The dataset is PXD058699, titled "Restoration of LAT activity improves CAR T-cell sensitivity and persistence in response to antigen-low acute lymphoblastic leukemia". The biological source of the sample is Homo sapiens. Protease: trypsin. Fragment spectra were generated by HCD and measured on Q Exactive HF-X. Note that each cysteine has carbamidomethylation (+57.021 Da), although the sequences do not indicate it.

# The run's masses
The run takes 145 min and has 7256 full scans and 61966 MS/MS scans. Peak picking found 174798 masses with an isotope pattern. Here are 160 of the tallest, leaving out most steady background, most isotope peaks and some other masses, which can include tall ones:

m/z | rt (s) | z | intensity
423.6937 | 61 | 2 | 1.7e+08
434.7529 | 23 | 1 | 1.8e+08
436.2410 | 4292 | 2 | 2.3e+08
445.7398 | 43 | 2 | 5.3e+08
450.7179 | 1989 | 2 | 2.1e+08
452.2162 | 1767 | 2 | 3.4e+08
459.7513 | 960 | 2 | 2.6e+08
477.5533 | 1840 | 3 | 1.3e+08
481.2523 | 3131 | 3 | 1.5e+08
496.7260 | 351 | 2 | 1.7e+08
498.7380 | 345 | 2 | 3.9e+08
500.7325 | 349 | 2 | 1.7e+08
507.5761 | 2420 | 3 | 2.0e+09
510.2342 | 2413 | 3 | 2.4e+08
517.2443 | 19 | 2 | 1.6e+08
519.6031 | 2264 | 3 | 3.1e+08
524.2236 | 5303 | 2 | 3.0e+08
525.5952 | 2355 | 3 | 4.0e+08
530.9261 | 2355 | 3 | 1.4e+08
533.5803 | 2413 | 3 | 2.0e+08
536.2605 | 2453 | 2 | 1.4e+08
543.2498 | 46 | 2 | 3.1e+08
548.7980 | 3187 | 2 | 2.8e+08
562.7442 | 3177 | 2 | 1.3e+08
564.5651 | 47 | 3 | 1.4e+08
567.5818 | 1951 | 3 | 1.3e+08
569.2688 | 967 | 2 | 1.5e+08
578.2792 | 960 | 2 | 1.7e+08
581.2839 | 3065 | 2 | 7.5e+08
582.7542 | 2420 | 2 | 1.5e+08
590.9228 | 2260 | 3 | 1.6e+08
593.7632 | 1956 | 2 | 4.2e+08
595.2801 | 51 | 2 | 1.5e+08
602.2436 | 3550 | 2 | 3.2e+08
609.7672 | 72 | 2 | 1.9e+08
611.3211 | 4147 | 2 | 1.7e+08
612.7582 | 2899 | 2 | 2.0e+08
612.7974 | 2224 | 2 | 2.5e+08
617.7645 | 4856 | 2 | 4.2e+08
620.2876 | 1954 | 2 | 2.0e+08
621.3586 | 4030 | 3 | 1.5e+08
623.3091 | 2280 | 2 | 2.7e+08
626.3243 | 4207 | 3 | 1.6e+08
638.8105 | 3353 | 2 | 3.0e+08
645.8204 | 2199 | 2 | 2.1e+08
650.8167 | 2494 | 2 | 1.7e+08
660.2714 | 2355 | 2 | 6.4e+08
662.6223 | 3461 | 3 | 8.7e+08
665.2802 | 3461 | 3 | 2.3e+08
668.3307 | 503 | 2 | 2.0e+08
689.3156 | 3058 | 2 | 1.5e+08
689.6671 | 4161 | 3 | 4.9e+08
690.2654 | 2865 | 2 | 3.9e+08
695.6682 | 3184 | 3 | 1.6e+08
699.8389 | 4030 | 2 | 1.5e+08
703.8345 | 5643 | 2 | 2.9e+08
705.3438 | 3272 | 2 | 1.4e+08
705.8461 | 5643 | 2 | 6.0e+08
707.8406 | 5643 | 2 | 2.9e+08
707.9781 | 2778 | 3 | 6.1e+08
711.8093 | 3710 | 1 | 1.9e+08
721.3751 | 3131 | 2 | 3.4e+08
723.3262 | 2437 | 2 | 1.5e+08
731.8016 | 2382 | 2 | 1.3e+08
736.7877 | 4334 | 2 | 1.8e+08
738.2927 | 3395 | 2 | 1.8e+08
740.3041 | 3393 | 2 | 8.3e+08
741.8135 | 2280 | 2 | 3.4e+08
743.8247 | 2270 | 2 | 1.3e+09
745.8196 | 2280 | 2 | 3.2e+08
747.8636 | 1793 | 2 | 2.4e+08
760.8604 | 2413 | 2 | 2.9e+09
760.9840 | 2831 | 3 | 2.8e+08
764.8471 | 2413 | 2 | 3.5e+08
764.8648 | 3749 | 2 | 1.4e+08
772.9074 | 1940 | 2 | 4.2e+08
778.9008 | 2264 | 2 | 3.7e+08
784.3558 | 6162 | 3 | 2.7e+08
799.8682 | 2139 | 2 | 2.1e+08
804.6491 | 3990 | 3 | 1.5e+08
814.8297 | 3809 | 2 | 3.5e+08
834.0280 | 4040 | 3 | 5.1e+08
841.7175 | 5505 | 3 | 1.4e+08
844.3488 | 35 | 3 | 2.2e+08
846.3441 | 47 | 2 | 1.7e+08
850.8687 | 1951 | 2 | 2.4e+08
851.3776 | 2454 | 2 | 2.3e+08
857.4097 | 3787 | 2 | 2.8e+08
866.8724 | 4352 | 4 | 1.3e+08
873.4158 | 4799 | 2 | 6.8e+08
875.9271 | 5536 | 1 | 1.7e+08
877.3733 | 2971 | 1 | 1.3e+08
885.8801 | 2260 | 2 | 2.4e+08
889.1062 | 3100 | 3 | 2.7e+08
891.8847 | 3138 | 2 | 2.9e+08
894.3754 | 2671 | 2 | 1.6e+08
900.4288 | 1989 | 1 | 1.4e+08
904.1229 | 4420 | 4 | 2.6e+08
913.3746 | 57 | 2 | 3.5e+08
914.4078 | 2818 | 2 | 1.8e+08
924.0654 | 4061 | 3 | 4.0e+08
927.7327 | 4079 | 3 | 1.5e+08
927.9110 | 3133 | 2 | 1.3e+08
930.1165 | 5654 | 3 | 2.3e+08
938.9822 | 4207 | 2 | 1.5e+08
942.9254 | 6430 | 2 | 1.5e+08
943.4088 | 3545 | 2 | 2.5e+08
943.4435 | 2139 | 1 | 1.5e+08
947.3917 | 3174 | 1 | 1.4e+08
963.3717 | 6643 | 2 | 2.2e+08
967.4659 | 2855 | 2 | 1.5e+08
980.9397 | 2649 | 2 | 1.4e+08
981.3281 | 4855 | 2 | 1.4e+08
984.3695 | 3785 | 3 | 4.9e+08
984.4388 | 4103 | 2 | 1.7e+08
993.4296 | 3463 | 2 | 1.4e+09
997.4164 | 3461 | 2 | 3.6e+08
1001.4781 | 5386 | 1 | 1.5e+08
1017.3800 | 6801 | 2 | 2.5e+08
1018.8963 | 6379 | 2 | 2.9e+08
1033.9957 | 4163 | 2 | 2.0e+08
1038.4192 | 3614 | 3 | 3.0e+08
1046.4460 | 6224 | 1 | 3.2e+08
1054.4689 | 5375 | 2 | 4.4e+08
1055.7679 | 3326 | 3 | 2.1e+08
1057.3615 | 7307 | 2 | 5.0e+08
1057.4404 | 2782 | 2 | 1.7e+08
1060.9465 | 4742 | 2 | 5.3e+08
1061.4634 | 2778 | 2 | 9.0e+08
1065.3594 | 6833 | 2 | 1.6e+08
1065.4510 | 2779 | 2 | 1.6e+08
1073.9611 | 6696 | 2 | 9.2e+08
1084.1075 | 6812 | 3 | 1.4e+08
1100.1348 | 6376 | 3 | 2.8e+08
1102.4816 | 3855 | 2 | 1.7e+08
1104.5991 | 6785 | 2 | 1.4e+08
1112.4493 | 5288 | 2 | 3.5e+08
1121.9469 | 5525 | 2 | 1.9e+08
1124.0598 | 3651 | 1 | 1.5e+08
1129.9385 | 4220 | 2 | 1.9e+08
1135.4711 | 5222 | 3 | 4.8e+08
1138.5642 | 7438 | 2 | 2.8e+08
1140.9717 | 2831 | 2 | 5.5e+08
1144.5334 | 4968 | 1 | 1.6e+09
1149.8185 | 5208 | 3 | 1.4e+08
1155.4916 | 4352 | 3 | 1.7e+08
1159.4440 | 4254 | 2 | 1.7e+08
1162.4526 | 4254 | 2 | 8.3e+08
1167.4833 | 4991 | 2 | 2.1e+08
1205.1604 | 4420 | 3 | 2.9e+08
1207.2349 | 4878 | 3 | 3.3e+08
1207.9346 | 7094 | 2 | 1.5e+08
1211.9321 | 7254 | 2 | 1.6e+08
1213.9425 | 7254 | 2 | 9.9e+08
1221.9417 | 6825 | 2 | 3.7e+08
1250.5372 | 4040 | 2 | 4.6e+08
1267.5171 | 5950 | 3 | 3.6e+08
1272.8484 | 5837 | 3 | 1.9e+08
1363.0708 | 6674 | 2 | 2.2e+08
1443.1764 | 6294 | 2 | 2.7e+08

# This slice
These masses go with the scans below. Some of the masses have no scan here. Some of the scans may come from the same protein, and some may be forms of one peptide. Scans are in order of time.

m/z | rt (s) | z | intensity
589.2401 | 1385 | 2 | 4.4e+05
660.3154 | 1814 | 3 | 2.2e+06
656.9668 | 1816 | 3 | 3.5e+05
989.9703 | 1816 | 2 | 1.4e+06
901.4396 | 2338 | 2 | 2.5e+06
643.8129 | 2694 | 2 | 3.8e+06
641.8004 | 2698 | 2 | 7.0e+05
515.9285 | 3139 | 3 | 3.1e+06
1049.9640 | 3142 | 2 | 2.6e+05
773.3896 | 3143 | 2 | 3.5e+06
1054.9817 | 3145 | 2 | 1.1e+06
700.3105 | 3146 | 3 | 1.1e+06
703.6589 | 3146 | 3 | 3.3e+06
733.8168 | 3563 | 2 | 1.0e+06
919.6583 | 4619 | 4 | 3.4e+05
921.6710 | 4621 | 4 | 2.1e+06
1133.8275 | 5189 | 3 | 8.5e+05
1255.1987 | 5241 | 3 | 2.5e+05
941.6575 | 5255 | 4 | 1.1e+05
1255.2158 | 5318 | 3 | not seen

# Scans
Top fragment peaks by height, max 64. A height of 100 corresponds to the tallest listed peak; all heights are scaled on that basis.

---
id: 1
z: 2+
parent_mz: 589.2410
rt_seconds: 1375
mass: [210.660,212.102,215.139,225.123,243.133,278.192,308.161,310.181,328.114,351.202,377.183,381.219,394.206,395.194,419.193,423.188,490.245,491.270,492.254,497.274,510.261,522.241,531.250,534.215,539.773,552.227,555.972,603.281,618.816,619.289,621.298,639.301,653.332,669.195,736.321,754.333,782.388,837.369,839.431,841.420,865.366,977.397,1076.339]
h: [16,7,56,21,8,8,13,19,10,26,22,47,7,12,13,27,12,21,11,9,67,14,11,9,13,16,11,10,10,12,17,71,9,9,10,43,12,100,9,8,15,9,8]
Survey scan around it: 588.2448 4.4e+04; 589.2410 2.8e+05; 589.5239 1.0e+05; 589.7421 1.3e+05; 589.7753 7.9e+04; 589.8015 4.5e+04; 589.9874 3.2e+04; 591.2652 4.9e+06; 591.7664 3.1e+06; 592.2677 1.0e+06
Peptide call: ELT(ph)DEEAER(+6) 99%
Fragment assignments: y2 310.18, y3 381.22, y4 510.26, y5 639.30, y6 754.33, b2 243.13, y4-18 492.25, y5-18 621.30, y6-18 736.32, y7-98 837.37, y7-98^2 419.19, b2-18 225.12, a2 215.14

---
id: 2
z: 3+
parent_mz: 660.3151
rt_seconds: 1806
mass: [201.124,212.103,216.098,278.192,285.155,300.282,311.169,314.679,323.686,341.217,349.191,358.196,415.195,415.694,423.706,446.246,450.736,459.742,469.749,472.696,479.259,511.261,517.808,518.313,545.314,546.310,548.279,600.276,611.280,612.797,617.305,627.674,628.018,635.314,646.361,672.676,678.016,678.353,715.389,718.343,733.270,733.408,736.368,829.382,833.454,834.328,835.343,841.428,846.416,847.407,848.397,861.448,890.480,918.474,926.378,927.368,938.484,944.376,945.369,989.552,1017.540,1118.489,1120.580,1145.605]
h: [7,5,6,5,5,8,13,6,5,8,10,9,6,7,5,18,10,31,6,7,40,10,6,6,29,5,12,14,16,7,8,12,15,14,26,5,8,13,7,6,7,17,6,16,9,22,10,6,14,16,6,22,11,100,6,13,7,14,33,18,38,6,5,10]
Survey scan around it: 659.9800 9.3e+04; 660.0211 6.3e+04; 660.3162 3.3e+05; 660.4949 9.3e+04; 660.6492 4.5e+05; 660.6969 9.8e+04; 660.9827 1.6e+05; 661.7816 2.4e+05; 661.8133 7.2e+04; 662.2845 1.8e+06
Peptide call: R(+6)GPEVTSQGVQTSS(ph)PACK(+4) 90% or R(+6)GPEVTSQGVQTS(ph)SPACK(+4) 5%
These differ only in where the modification sits.
Fragment assignments (top candidate): y2 311.17, y4 479.26, y7 834.33, y10 1118.49, b4 446.25, b5 545.31, b6 646.36, b6^2 323.69, b8 861.45, b9 918.47, b9^2 459.74, b10 1017.54, b11 1145.61, y5-98 548.28, y6-98 635.31, y7-98 736.37, y8-18 944.38, y8-17 945.37, y8-18^2 472.70, b6-18^2 314.68, b7-18 715.39, b7-18^2 358.20, b9-18^2 450.74, a8 833.45, a9 890.48, a10 989.55, int VT 201.12, int SQ 216.10, int QGV 285.16

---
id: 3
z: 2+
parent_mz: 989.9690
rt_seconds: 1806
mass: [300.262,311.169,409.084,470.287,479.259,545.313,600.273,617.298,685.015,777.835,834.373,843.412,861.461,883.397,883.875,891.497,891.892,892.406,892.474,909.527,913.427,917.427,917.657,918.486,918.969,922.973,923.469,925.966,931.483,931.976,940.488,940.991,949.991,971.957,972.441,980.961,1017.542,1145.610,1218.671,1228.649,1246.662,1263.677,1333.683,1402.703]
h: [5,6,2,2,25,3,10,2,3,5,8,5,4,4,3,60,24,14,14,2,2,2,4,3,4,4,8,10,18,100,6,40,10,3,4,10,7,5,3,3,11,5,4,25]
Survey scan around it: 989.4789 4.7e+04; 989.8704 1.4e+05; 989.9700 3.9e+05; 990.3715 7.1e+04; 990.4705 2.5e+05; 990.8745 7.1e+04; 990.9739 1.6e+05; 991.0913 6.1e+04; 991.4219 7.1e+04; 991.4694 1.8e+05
Same neutral mass as scan 2, in a different charge state and at about the same time. Recurring here: that scan's b5, b8, b9, b10, b11, y2 and y4.
Peptide call: R(+6)GPEVTSQGVQTSS(ph)PACK(+4) 98%
Fragment assignments: y2 311.17, y4 479.26, b5 545.31, b8 861.46, b9 918.49, b10 1017.54, b11 1145.61, b12 1246.66, b13 1333.68, b12-18 1228.65, b14-98 1402.70, precursor-98^2 940.99, precursor-18^2 980.96

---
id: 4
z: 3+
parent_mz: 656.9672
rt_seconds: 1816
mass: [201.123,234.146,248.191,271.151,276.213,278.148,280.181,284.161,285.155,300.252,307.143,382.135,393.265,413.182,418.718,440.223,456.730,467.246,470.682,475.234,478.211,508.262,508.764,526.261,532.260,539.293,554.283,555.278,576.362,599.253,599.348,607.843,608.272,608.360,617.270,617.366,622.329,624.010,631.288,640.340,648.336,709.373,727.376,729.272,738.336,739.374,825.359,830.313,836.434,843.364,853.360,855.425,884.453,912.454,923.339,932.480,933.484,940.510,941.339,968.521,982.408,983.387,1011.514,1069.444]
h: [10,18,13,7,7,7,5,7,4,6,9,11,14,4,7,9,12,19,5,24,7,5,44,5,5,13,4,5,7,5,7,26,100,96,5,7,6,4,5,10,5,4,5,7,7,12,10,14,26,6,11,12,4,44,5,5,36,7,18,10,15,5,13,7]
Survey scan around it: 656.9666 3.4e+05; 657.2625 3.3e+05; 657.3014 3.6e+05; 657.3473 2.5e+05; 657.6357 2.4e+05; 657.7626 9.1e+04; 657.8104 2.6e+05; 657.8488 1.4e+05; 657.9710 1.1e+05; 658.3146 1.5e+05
Peptide call: RGPEVTSQGVQTSS(ph)PACK 75% or RGPEVTSQGVQTS(ph)SPACK 20%
These differ only in where the modification sits.
Fragment assignments (top candidate): y2 307.14, y4 475.23, y6 729.27, y7 830.31, b4 440.22, b5 539.29, b6 640.34, b7 727.38, b8 855.43, b9 912.45, b9^2 456.73, b10 1011.51, y6-98 631.29, y8-17 941.34, y8-18^2 470.68, b6-18 622.33, b7-18 709.37, a9 884.45, int QGV 285.16

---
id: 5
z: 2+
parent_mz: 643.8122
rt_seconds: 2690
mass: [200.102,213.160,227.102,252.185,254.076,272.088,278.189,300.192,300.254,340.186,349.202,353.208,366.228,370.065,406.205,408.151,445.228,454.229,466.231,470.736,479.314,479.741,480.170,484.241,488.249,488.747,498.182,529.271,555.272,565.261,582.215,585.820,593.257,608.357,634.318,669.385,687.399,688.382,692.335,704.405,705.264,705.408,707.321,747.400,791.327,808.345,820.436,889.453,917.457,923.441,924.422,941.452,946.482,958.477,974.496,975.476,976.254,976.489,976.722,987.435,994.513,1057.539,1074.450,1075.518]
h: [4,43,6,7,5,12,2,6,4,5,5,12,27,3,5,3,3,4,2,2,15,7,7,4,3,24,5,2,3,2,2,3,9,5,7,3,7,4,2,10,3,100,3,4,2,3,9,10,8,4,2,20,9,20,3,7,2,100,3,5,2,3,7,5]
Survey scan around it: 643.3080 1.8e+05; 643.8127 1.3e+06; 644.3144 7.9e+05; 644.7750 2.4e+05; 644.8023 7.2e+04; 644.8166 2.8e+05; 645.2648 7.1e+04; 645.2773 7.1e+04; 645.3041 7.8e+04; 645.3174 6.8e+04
Peptide call: LVSS(ph)DPEINTK(+4) 99%
Fragment assignments: y2 252.19, y3 366.23, y4 479.31, y5 608.36, y6 705.41, y6^2 353.21, y7 820.44, y8 987.44, b2 213.16, b3 300.19, b5 582.22, y3-17 349.20, y6-18 687.40, y6-17 688.38, y8-98 889.45, y8-98^2 445.23, y9-98 976.49, y9-98^2 488.75, b5-98 484.24, int PE 227.10, int PEI 340.19, int SS(ph)D 370.07, int PEIN 454.23

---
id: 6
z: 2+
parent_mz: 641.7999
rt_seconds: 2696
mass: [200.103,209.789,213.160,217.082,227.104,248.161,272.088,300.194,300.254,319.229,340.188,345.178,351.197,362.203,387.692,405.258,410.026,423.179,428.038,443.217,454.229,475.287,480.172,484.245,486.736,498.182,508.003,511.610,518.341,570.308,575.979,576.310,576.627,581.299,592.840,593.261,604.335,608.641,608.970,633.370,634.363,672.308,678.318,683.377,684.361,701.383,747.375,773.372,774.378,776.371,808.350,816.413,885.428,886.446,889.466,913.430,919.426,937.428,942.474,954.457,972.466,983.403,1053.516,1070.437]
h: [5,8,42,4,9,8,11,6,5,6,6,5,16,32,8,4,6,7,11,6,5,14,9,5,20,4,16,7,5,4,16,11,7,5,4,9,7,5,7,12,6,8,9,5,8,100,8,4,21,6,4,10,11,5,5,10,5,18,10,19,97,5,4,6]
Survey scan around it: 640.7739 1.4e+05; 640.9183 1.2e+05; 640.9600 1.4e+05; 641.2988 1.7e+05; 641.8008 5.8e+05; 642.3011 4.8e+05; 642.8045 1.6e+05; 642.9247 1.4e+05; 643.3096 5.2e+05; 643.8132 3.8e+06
Relative to scan 5, the neutral mass is about 4.02 Da lighter. Shared peaks include that scan's b2 and b3. Moved by the same mass: that scan's y2 to 248.16, y3 to 362.20, y4 to 475.29, y5 to 604.34, y6 to 701.38.
Peptide call: LVSS(ph)DPEINTK 98%
Fragment assignments: y2 248.16, y3 362.20, y4 475.29, y5 604.34, y6 701.38, y6^2 351.20, y7 816.41, y8 983.40, y9 1070.44, b2 213.16, b3 300.19, y3-17 345.18, y6-18 683.38, y6-17 684.36, y8-98 885.43, y8-98^2 443.22, y9-98 972.47, y9-98^2 486.74, b5-98 484.25, b6-98 581.30, int PE 227.10, int PEI 340.19, int PEIN 454.23

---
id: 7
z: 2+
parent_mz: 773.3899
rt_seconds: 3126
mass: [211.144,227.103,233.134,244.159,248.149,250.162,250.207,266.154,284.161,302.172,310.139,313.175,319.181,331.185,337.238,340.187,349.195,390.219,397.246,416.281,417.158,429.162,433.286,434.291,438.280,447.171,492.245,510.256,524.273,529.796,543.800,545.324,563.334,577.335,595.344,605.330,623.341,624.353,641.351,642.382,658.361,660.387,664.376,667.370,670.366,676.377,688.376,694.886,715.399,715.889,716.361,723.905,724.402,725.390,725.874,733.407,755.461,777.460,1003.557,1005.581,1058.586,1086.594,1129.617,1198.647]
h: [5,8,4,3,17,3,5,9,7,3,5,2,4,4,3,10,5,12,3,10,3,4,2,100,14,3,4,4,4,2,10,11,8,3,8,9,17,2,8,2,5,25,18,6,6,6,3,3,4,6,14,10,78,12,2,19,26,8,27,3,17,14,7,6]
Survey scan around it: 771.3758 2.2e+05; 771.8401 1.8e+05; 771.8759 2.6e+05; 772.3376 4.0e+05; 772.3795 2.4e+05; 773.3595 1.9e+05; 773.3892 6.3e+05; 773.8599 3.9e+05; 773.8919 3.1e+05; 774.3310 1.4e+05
Peptide call: SR(+6)S(ph)APPNLWAAQR(+6) 40%
Fragment assignments: y9 1058.59, y9^2 529.80, y10 1129.62, b2 250.16, b3 417.16, y6-17 733.41, y11-98 1198.65, b2-17 233.13, b3-98 319.18, b4-98 390.22, precursor-98^2 724.40

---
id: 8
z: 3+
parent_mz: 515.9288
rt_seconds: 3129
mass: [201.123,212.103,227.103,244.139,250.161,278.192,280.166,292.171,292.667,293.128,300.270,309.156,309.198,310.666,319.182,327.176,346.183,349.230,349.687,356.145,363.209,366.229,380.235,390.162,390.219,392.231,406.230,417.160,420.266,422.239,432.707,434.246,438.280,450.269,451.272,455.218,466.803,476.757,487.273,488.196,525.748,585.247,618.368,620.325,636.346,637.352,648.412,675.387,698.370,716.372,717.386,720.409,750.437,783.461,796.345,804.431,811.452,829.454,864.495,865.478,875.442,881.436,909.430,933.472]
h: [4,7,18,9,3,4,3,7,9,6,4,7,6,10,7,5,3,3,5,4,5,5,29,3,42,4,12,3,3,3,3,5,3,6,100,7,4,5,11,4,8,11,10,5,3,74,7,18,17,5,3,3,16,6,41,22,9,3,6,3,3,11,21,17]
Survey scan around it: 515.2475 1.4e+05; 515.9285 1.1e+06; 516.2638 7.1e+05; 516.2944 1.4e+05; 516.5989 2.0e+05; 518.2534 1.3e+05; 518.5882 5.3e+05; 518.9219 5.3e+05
Peptide call: SR(+6)S(ph)APPNLWAAQR(+6) 90% or S(ph)R(+6)SAPPNLWAAQR(+6) 5%
These differ only in where the modification sits.
Fragment assignments (top candidate): y2 309.20, y3 380.24, y4 451.27, y5 637.35, y5^2 319.18, y6 750.44, b2 250.16, b3 417.16, b4 488.20, b5 585.25, b5^2 293.13, b7 796.35, b8 909.43, b8^2 455.22, y2-17 292.17, y3-17 363.21, y4-17 434.25, y5-17 620.33, y5-17^2 310.67, b4-98 390.22, b5-98 487.27, b5-98^2 244.14, b6-98^2 292.67, b7-98 698.37, b7-98^2 349.69, b7-17^2 390.16, b8-98 811.45, b8-98^2 406.23, a8 881.44, int PN 212.10, int PPN 309.16, int PPNL 422.24

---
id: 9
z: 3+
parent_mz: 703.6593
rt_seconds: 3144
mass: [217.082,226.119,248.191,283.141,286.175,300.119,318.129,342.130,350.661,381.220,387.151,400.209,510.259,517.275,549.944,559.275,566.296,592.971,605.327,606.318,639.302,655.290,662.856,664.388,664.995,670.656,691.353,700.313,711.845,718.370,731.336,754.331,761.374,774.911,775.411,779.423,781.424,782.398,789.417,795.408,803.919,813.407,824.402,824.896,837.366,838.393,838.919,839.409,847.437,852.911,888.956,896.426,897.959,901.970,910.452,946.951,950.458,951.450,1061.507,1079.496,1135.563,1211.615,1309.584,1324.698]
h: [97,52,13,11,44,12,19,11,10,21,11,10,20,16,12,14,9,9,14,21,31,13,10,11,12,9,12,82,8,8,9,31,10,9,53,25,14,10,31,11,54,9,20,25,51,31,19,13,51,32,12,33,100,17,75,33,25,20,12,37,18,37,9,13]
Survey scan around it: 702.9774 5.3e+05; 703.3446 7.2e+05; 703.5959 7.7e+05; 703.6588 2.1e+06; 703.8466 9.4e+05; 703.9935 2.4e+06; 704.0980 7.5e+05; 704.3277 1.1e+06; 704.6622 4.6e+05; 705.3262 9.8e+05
Relative to scan 1, the neutral mass is about 931.49 Da heavier. Shared peaks include that scan's y3, y4, y5 and y6.
Peptide call: SETSGPQIK(+4)ELT(ph)DEEAER(+6) 99%
Fragment assignments: y3 381.22, y4 510.26, y5 639.30, y6 754.33, y10 1309.58, y10^2 655.29, y11^2 711.85, y13^2 824.40, y14^2 852.91, y15^2 896.43, y16^2 946.95, b2 217.08, b3 318.13, y7-98 837.37, y8-98 950.46, y9-98 1079.50, y10-98 1211.62, y10-98^2 606.32, y11-98 1324.70, y11-98^2 662.86, y13-98^2 775.41, y14-98^2 803.92, y15-98^2 847.44, y16-98^2 897.96, b3-18 300.12, b4-18 387.15, int PQ 226.12, int GPQ 283.14

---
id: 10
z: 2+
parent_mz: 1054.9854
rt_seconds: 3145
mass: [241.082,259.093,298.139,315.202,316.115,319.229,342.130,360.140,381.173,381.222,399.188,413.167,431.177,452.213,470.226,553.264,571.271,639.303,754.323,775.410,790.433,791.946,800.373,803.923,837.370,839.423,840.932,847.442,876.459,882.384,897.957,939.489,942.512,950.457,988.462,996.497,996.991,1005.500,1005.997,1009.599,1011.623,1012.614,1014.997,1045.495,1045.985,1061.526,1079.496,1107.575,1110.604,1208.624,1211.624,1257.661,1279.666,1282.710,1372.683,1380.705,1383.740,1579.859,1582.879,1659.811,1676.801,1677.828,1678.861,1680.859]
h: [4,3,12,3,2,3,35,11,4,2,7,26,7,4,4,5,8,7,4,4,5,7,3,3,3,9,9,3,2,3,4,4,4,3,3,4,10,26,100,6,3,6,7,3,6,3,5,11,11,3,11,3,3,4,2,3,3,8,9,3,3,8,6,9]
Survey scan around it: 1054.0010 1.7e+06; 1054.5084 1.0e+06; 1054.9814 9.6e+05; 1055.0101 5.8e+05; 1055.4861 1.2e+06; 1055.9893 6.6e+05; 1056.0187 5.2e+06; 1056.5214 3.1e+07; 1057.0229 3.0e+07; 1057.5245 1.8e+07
Same neutral mass as scan 9, at another charge and at about the same time. Recurring here: that scan's y3, y5 and y6.
Peptide call: SETSGPQIK(+4)ELT(ph)DEEAER(+6) 99%
Fragment assignments: y3 381.22, y5 639.30, y6 754.32, b8 800.37, b10 1061.53, y7-98 837.37, y8-98 950.46, y9-98 1079.50, y10-98 1211.62, y13-98^2 775.41, y14-98^2 803.92, y15-98^2 847.44, y16-98^2 897.96, b12-98 1257.66, b13-98 1372.68, precursor-98^2 1006.00, precursor-18^2 1045.99

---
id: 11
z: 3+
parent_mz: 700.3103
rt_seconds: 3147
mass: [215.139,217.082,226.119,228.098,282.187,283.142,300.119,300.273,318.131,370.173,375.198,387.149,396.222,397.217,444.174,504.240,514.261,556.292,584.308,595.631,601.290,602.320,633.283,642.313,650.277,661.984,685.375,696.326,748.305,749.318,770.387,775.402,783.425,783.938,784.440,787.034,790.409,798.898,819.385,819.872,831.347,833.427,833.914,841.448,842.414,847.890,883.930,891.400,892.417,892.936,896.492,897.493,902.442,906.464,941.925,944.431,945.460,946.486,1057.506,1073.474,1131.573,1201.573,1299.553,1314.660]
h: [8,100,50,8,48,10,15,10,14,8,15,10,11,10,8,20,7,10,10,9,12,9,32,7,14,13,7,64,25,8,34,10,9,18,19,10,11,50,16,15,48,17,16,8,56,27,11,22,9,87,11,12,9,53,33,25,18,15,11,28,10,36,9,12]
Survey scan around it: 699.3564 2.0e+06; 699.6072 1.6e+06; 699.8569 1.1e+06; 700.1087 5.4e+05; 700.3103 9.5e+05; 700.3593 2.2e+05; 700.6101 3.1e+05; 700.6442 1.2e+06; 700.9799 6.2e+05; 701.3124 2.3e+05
Relative to scan 9, this peptide measures about 10.05 Da lighter. The peaks in common include that scan's b2 and b3. Shifted by that mass, divided by the ion's charge: scan 9's y10 to 1299.55, y10^2 to 650.28, y13^2 to 819.39, y14^2 to 847.89, y15^2 to 891.40.
Peptide call: SETSGPQIKELT(ph)DEEAER 99%
Fragment assignments: y3 375.20, y4 504.24, y5 633.28, y6 748.31, y10 1299.55, y10^2 650.28, y13^2 819.39, y14^2 847.89, y15^2 891.40, y16^2 941.93, b2 217.08, b3 318.13, b10 1057.51, y7-98 831.35, y8-98 944.43, y9-98 1073.47, y10-98 1201.57, y10-98^2 601.29, y11-98 1314.66, y13-98^2 770.39, y14-98^2 798.90, y15-98^2 842.41, y16-98^2 892.94, b3-18 300.12, b4-18 387.15, b5-18 444.17, int PQ 226.12, int GPQ 283.14, int SGPQ 370.17, int GPQI 396.22

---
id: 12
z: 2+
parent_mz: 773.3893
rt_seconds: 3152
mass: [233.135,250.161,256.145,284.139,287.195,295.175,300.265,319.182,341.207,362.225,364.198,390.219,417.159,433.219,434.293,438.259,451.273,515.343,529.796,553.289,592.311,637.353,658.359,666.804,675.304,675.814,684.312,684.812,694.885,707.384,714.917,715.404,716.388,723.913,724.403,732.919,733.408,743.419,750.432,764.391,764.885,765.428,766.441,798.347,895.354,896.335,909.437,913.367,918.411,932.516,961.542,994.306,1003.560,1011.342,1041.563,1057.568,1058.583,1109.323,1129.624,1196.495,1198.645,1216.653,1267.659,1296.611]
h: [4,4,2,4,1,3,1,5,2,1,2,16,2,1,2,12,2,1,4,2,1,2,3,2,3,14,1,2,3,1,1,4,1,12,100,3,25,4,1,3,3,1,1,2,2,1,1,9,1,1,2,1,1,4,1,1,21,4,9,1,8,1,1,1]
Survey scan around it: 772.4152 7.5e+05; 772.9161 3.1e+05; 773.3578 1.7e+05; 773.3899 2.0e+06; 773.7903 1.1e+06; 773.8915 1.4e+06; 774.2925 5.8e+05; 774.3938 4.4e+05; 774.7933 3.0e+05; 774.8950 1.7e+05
The same neutral mass as scan 8, at another charge and at about the same time. The peaks in common include scan 8's b2, b3, b8, y4, y5 and y6.
Peptide call: SR(+6)S(ph)APPNLWAAQR(+6) 85% or S(ph)R(+6)SAPPNLWAAQR(+6) 10%
These differ only in where the modification sits.
Fragment assignments (top candidate): y4 451.27, y5 637.35, y6 750.43, y8 961.54, y9 1058.58, y9^2 529.80, y10 1129.62, y11 1296.61, b2 250.16, b3 417.16, b8 909.44, y3-18 362.23, y6-17 733.41, y9-17 1041.56, y11-98 1198.65, b2-17 233.14, b3-98 319.18, b4-98 390.22, b12-98 1267.66, precursor-98^2 724.40, precursor-18^2 764.39, precursor-17^2 764.89

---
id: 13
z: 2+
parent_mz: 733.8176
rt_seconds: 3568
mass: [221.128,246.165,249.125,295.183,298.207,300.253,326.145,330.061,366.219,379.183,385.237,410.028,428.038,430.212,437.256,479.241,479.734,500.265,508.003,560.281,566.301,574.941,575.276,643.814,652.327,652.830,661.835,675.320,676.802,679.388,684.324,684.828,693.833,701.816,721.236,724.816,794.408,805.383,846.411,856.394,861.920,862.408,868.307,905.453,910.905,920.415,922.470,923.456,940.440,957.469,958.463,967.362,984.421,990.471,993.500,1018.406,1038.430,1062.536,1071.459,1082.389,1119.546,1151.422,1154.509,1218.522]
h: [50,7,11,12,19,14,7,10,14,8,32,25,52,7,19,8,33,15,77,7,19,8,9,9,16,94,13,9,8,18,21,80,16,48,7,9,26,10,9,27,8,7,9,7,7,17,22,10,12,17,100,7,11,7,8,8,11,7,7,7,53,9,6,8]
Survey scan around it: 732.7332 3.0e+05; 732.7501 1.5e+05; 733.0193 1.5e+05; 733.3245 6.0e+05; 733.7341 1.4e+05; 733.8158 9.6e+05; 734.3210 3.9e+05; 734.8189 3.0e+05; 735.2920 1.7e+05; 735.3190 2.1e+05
Peptide call: R(+6)M(ox)S(ph)DEFVDSFK(+4) 95%
Fragment assignments: y2 298.21, y3 385.24, y4 500.27, y8 990.47, b5 721.24, b6 868.31, b7 967.36, b8 1082.39, b2-64 246.17, b3-98 379.18, b8-98 984.42, b9-98 1071.46, b9-18 1151.42, b10-98 1218.52, precursor-98^2 684.83, precursor-64^2 701.82, precursor-18^2 724.82

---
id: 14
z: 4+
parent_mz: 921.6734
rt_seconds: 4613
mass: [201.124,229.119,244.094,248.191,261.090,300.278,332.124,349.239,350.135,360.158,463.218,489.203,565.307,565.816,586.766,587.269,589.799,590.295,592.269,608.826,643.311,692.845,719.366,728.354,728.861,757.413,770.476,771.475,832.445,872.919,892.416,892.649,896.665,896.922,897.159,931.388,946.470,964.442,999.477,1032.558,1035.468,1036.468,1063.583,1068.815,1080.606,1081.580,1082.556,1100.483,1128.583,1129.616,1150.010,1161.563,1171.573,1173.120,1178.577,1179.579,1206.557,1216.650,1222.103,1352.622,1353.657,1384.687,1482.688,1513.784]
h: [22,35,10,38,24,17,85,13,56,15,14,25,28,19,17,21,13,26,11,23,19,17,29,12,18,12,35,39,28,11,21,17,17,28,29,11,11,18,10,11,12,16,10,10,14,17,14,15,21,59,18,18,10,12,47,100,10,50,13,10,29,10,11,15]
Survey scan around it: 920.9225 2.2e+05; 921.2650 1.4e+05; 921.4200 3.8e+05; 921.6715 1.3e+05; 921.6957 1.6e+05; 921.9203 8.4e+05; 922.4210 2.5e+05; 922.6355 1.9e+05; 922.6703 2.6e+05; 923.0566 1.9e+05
Peptide call: DSFIENSSSNCTSGSSK(+4)PNS(ph)PSISPSILSNTEHK(+4) 65% or DSFIENSSSNCTSGSS(ph)K(+4)PNSPSISPSILSNTEHK(+4) 10% or DSFIENSSSNCTSGS(ph)SK(+4)PNSPSISPSILSNTEHK(+4) 5% or DSFIENSSSNCTS(ph)GSSK(+4)PNSPSISPSILSNTEHK(+4) 5%
These differ only in where the modification sits.
Fragment assignments (top candidate): y6 719.37, y7 832.45, y9 1032.56, y10 1129.62, y10^2 565.31, y11 1216.65, y11^2 608.83, y14^2 757.41, y17^2 946.47, y22^2 1171.57, y23^2 1222.10, y27^3 964.44, b3 350.14, b4 463.22, b5 592.27, y23-98^2 1173.12, y26-98^2 1353.66, b3-18 332.12

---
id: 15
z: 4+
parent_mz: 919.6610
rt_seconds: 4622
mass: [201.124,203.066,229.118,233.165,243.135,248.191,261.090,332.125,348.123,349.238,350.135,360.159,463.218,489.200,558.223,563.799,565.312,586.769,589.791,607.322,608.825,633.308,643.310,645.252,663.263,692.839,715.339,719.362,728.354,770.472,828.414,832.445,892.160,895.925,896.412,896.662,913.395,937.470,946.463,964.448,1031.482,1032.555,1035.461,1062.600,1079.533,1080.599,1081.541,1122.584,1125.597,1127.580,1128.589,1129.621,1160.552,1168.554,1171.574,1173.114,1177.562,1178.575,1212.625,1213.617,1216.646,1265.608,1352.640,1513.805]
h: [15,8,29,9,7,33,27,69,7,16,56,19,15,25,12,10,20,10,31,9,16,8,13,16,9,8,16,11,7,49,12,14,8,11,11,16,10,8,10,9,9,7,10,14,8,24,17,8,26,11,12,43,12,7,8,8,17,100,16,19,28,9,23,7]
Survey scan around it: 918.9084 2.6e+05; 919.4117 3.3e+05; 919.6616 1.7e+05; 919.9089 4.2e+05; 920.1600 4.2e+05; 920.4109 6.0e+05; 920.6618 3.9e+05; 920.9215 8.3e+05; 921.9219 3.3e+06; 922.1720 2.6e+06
Peptide call: DSFIENSSSNCTSGSSKPNS(ph)PSISPSILSNTEHK 15% or DSFIENS(ph)SSNCTSGSSKPNSPSISPSILSNTEHK 15% or DSFIENSS(ph)SNCTSGSSKPNSPSISPSILSNTEHK 10% or DSFIENSSS(ph)NCTSGSSKPNSPSISPSILSNTEHK 10%
These differ only in where the modification sits.
Fragment assignments (top candidate): y6 715.34, y7 828.41, y10 1125.60, y11 1212.63, y16^2 895.93, b2 203.07, b3 350.14, b4 463.22, b3-18 332.13

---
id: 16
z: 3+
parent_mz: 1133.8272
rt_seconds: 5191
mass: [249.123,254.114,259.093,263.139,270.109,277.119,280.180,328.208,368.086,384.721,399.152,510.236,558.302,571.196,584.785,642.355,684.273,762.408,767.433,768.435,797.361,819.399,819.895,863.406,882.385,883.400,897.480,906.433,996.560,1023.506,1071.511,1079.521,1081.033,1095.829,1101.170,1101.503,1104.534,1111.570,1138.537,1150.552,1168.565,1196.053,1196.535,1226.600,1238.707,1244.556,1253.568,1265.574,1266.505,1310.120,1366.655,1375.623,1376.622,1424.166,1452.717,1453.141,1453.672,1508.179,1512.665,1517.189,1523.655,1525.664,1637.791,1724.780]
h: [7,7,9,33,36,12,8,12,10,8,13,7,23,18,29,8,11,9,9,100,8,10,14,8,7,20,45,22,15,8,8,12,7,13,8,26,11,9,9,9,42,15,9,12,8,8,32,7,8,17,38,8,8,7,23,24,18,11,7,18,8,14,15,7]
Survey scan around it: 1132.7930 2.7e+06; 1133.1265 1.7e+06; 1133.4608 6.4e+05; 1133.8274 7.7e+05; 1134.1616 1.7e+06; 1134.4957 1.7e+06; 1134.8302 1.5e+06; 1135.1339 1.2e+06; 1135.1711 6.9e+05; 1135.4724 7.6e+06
Peptide call: YSNS(ph)NNSAGSGASSPLTSPSSPTPPSTSVEHAPF 15% or YSNSNNS(ph)AGSGASSPLTSPSSPTPPSTSVEHAPF 15% or YS(ph)NSNNSAGSGASSPLTSPSSPTPPSTSVEHAPF 10% or YSNSNNSAGSGASS(ph)PLTSPSSPTPPSTSVEHAPF 10%
These differ only in where the modification sits.
Fragment assignments (top candidate): y2 263.14, y10 1071.51, y11 1168.57, y11^2 584.79, y13 1366.66, y14 1453.67, y16 1637.79, y16^2 819.40, y17 1724.78, y11-18 1150.55, b14-98 1266.51, precursor-98^3 1101.17, y16^2 isotope 819.90, precursor-98^3 isotope 1101.50

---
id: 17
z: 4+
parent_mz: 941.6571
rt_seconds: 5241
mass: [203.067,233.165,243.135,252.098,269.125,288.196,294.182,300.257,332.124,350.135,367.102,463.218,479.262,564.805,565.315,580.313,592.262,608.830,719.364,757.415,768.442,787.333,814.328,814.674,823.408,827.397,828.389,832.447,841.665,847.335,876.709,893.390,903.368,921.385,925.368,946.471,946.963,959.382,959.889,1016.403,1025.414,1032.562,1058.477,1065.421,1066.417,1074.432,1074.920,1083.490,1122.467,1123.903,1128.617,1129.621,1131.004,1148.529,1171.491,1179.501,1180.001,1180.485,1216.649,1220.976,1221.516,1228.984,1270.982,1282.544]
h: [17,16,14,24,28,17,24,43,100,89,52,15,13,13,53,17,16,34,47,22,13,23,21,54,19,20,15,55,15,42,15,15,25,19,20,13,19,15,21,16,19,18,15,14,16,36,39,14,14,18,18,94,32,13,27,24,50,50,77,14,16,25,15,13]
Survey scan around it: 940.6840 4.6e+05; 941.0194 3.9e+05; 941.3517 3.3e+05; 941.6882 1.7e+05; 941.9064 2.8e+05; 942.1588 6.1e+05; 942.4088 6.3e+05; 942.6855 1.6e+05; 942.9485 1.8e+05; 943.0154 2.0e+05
Peptide call: DSFIENSS(ph)SNCTSGSSK(+4)PNS(ph)PSISPSILSNTEHK(+4) 10% or DSFIENSSSNCTS(ph)GSSK(+4)PNS(ph)PSISPSILSNTEHK(+4) 10% or DSFIENS(ph)SSNCTSGSSK(+4)PNS(ph)PSISPSILSNTEHK(+4) 10% or DSFIENSSS(ph)NCTSGSSK(+4)PNS(ph)PSISPSILSNTEHK(+4) 10%
These differ only in where the modification sits.
Fragment assignments (top candidate): y2 288.20, y6 719.36, y7 832.45, y9 1032.56, y10 1129.62, y10^2 565.32, y11 1216.65, y11^2 608.83, y14^2 757.42, y17^2 946.47, b2 203.07, b3 350.14, b4 463.22, b5 592.26, b3-18 332.12

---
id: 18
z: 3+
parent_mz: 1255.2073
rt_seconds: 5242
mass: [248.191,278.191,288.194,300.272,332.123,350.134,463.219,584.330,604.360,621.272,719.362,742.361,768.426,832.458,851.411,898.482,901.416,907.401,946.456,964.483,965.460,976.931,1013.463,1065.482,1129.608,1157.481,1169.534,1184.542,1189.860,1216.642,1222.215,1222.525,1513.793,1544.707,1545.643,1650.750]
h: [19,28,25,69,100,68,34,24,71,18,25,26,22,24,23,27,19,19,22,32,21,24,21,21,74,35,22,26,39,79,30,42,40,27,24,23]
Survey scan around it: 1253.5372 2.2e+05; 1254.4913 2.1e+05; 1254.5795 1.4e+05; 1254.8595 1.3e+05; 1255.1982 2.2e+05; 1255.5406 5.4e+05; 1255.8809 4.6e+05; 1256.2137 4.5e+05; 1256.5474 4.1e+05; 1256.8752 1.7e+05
Peptide call: DSFIENS(ph)SSNCTSGSSK(+4)PNS(ph)PSISPSILSNTEHK(+4) 15% or DSFIENSSSNCTSGSS(ph)K(+4)PNS(ph)PSISPSILSNTEHK(+4) 15% or DSFIENSS(ph)SNCTSGSSK(+4)PNS(ph)PSISPSILSNTEHK(+4) 15% or DSFIENSSS(ph)NCTSGSSK(+4)PNS(ph)PSISPSILSNTEHK(+4) 10%
These differ only in where the modification sits.
Fragment assignments (top candidate): y2 288.19, y6 719.36, y7 832.46, y10 1129.61, y11 1216.64, y14 1513.79, y17^2 946.46, b3 350.13, b4 463.22, b3-18 332.12

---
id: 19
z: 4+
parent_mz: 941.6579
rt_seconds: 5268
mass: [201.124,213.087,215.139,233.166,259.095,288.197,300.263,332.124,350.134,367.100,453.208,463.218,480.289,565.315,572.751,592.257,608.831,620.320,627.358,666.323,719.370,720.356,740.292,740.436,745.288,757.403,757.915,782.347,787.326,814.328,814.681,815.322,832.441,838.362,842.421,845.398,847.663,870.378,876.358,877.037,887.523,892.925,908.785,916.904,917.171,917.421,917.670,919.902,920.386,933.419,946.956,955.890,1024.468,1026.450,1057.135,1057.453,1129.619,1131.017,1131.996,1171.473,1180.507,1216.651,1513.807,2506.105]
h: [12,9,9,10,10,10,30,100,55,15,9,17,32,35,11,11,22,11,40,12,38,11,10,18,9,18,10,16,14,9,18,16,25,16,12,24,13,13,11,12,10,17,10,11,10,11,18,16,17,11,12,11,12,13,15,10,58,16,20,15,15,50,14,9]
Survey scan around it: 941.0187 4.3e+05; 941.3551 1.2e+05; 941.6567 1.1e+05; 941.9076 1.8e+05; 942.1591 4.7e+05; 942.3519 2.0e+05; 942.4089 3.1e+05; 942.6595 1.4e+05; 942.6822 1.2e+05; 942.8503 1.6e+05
Peptide call: DSFIENS(ph)SSNCTSGSSK(+4)PNS(ph)PSISPSILSNTEHK(+4) 5% or DSFIENSS(ph)SNCTSGSSK(+4)PNS(ph)PSISPSILSNTEHK(+4) 5% or DSFIENSSSNCTSGSS(ph)K(+4)PNS(ph)PSISPSILSNTEHK(+4) 5% or DSFIENSSS(ph)NCTSGSSK(+4)PNS(ph)PSISPSILSNTEHK(+4) 5%
These differ only in where the modification sits.
Fragment assignments (top candidate): y2 288.20, y6 719.37, y7 832.44, y10 1129.62, y10^2 565.32, y11 1216.65, y11^2 608.83, y14 1513.81, y14^2 757.40, b3 350.13, b4 463.22, b5 592.26, b3-18 332.12, precursor-98^4 917.17, precursor-98^4 isotope 917.42, precursor-98^4 2nd isotope 917.67

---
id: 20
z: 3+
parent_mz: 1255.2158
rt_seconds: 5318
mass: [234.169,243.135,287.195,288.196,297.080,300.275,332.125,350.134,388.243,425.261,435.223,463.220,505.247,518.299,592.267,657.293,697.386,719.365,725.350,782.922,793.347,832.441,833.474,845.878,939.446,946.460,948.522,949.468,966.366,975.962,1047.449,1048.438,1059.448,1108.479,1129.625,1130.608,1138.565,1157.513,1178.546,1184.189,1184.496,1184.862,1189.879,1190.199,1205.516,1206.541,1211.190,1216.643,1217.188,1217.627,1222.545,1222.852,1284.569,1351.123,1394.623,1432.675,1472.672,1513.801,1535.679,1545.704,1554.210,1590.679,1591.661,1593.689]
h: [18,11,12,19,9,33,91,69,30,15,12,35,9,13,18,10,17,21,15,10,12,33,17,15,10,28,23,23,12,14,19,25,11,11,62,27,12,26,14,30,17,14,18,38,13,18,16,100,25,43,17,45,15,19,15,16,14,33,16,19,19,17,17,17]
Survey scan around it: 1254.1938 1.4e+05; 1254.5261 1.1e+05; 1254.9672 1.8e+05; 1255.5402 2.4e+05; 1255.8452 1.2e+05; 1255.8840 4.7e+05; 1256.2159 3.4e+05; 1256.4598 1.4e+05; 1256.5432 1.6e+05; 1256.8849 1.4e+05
Peptide call: DSFIENSSSNCTSGSS(ph)K(+4)PNS(ph)PSISPSILSNTEHK(+4) 15% or DSFIENSSS(ph)NCTSGSSK(+4)PNS(ph)PSISPSILSNTEHK(+4) 15% or DSFIENSS(ph)SNCTSGSSK(+4)PNS(ph)PSISPSILSNTEHK(+4) 15% or DSFIENSSSNCTS(ph)GSSK(+4)PNS(ph)PSISPSILSNTEHK(+4) 10%
These differ only in where the modification sits.
Fragment assignments (top candidate): y2 288.20, y6 719.37, y7 832.44, y10 1129.63, y11 1216.64, y14 1513.80, y17^2 946.46, b3 350.13, b4 463.22, b5 592.27, b7 793.35, b3-18 332.13, a4 435.22, precursor-98^3 1222.55

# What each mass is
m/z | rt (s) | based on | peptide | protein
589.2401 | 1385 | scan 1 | ELT(ph)DEEAER(+6) | NUDC
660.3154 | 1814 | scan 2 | R(+6)GPEVTSQGVQTSS(ph)PACK(+4) (site uncertain) | ATXN2
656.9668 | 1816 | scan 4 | RGPEVTSQGVQTSS(ph)PACK (site uncertain) | ATXN2
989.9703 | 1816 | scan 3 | R(+6)GPEVTSQGVQTSS(ph)PACK(+4) | ATXN2
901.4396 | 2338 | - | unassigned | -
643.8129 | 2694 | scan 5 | LVSS(ph)DPEINTK(+4) | NUDC
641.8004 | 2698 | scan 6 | LVSS(ph)DPEINTK | NUDC
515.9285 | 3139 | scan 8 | SR(+6)S(ph)APPNLWAAQR(+6) (site uncertain) | BAD
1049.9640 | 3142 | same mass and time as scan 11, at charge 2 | SETSGPQIKELT(ph)DEEAER | NUDC
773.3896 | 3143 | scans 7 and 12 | SR(+6)S(ph)APPNLWAAQR(+6) (site uncertain) | BAD
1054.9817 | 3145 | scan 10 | SETSGPQIK(+4)ELT(ph)DEEAER(+6) | NUDC
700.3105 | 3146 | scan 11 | SETSGPQIKELT(ph)DEEAER | NUDC
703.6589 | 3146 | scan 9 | SETSGPQIK(+4)ELT(ph)DEEAER(+6) | NUDC
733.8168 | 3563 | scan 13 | R(+6)M(ox)S(ph)DEFVDSFK(+4) | BAD
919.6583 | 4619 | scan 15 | DSFIENSSSNCTSGSSKPNS(ph)PSISPSILSNTEHK (only a guess) | ATXN2, if the peptide is right
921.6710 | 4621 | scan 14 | DSFIENSSSNCTSGSSK(+4)PNS(ph)PSISPSILSNTEHK(+4) (site uncertain) | ATXN2
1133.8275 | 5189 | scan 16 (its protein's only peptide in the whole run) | YSNS(ph)NNSAGSGASSPLTSPSSPTPPSTSVEHAPF (only a guess) | PXK, if the peptide is right (rests on one peptide)
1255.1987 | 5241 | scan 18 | DSFIENS(ph)SSNCTSGSSK(+4)PNS(ph)PSISPSILSNTEHK(+4) (only a guess) | ATXN2, if the peptide is right
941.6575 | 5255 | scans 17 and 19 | DSFIENSS(ph)SNCTSGSSK(+4)PNS(ph)PSISPSILSNTEHK(+4) (only a guess) | ATXN2, if the peptide is right
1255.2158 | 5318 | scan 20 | DSFIENSSSNCTSGSS(ph)K(+4)PNS(ph)PSISPSILSNTEHK(+4) (only a guess) | ATXN2, if the peptide is right

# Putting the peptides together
- Scans 1, 5, 6, 9, 10 and 11: 3 peptides of Nuclear migration protein nudC (NUDC, Q9Y266). These scans cover residues 97-114 and 257-267 of its 331 residues.
- Scans 2, 3, 4 and 14: 2 peptides of Ataxin-2 (ATXN2, Q99700). These scans cover residues 842-893 of its 1313 residues. Scans 15, 17, 18, 19 and 20 may belong here too.
- Scans 8, 12 and 13: 2 peptides of Bcl2-associated agonist of cell death (BAD, Q92934). These scans cover residues 97-109 and 116-126 of its 168 residues. Scan 7 may belong here too.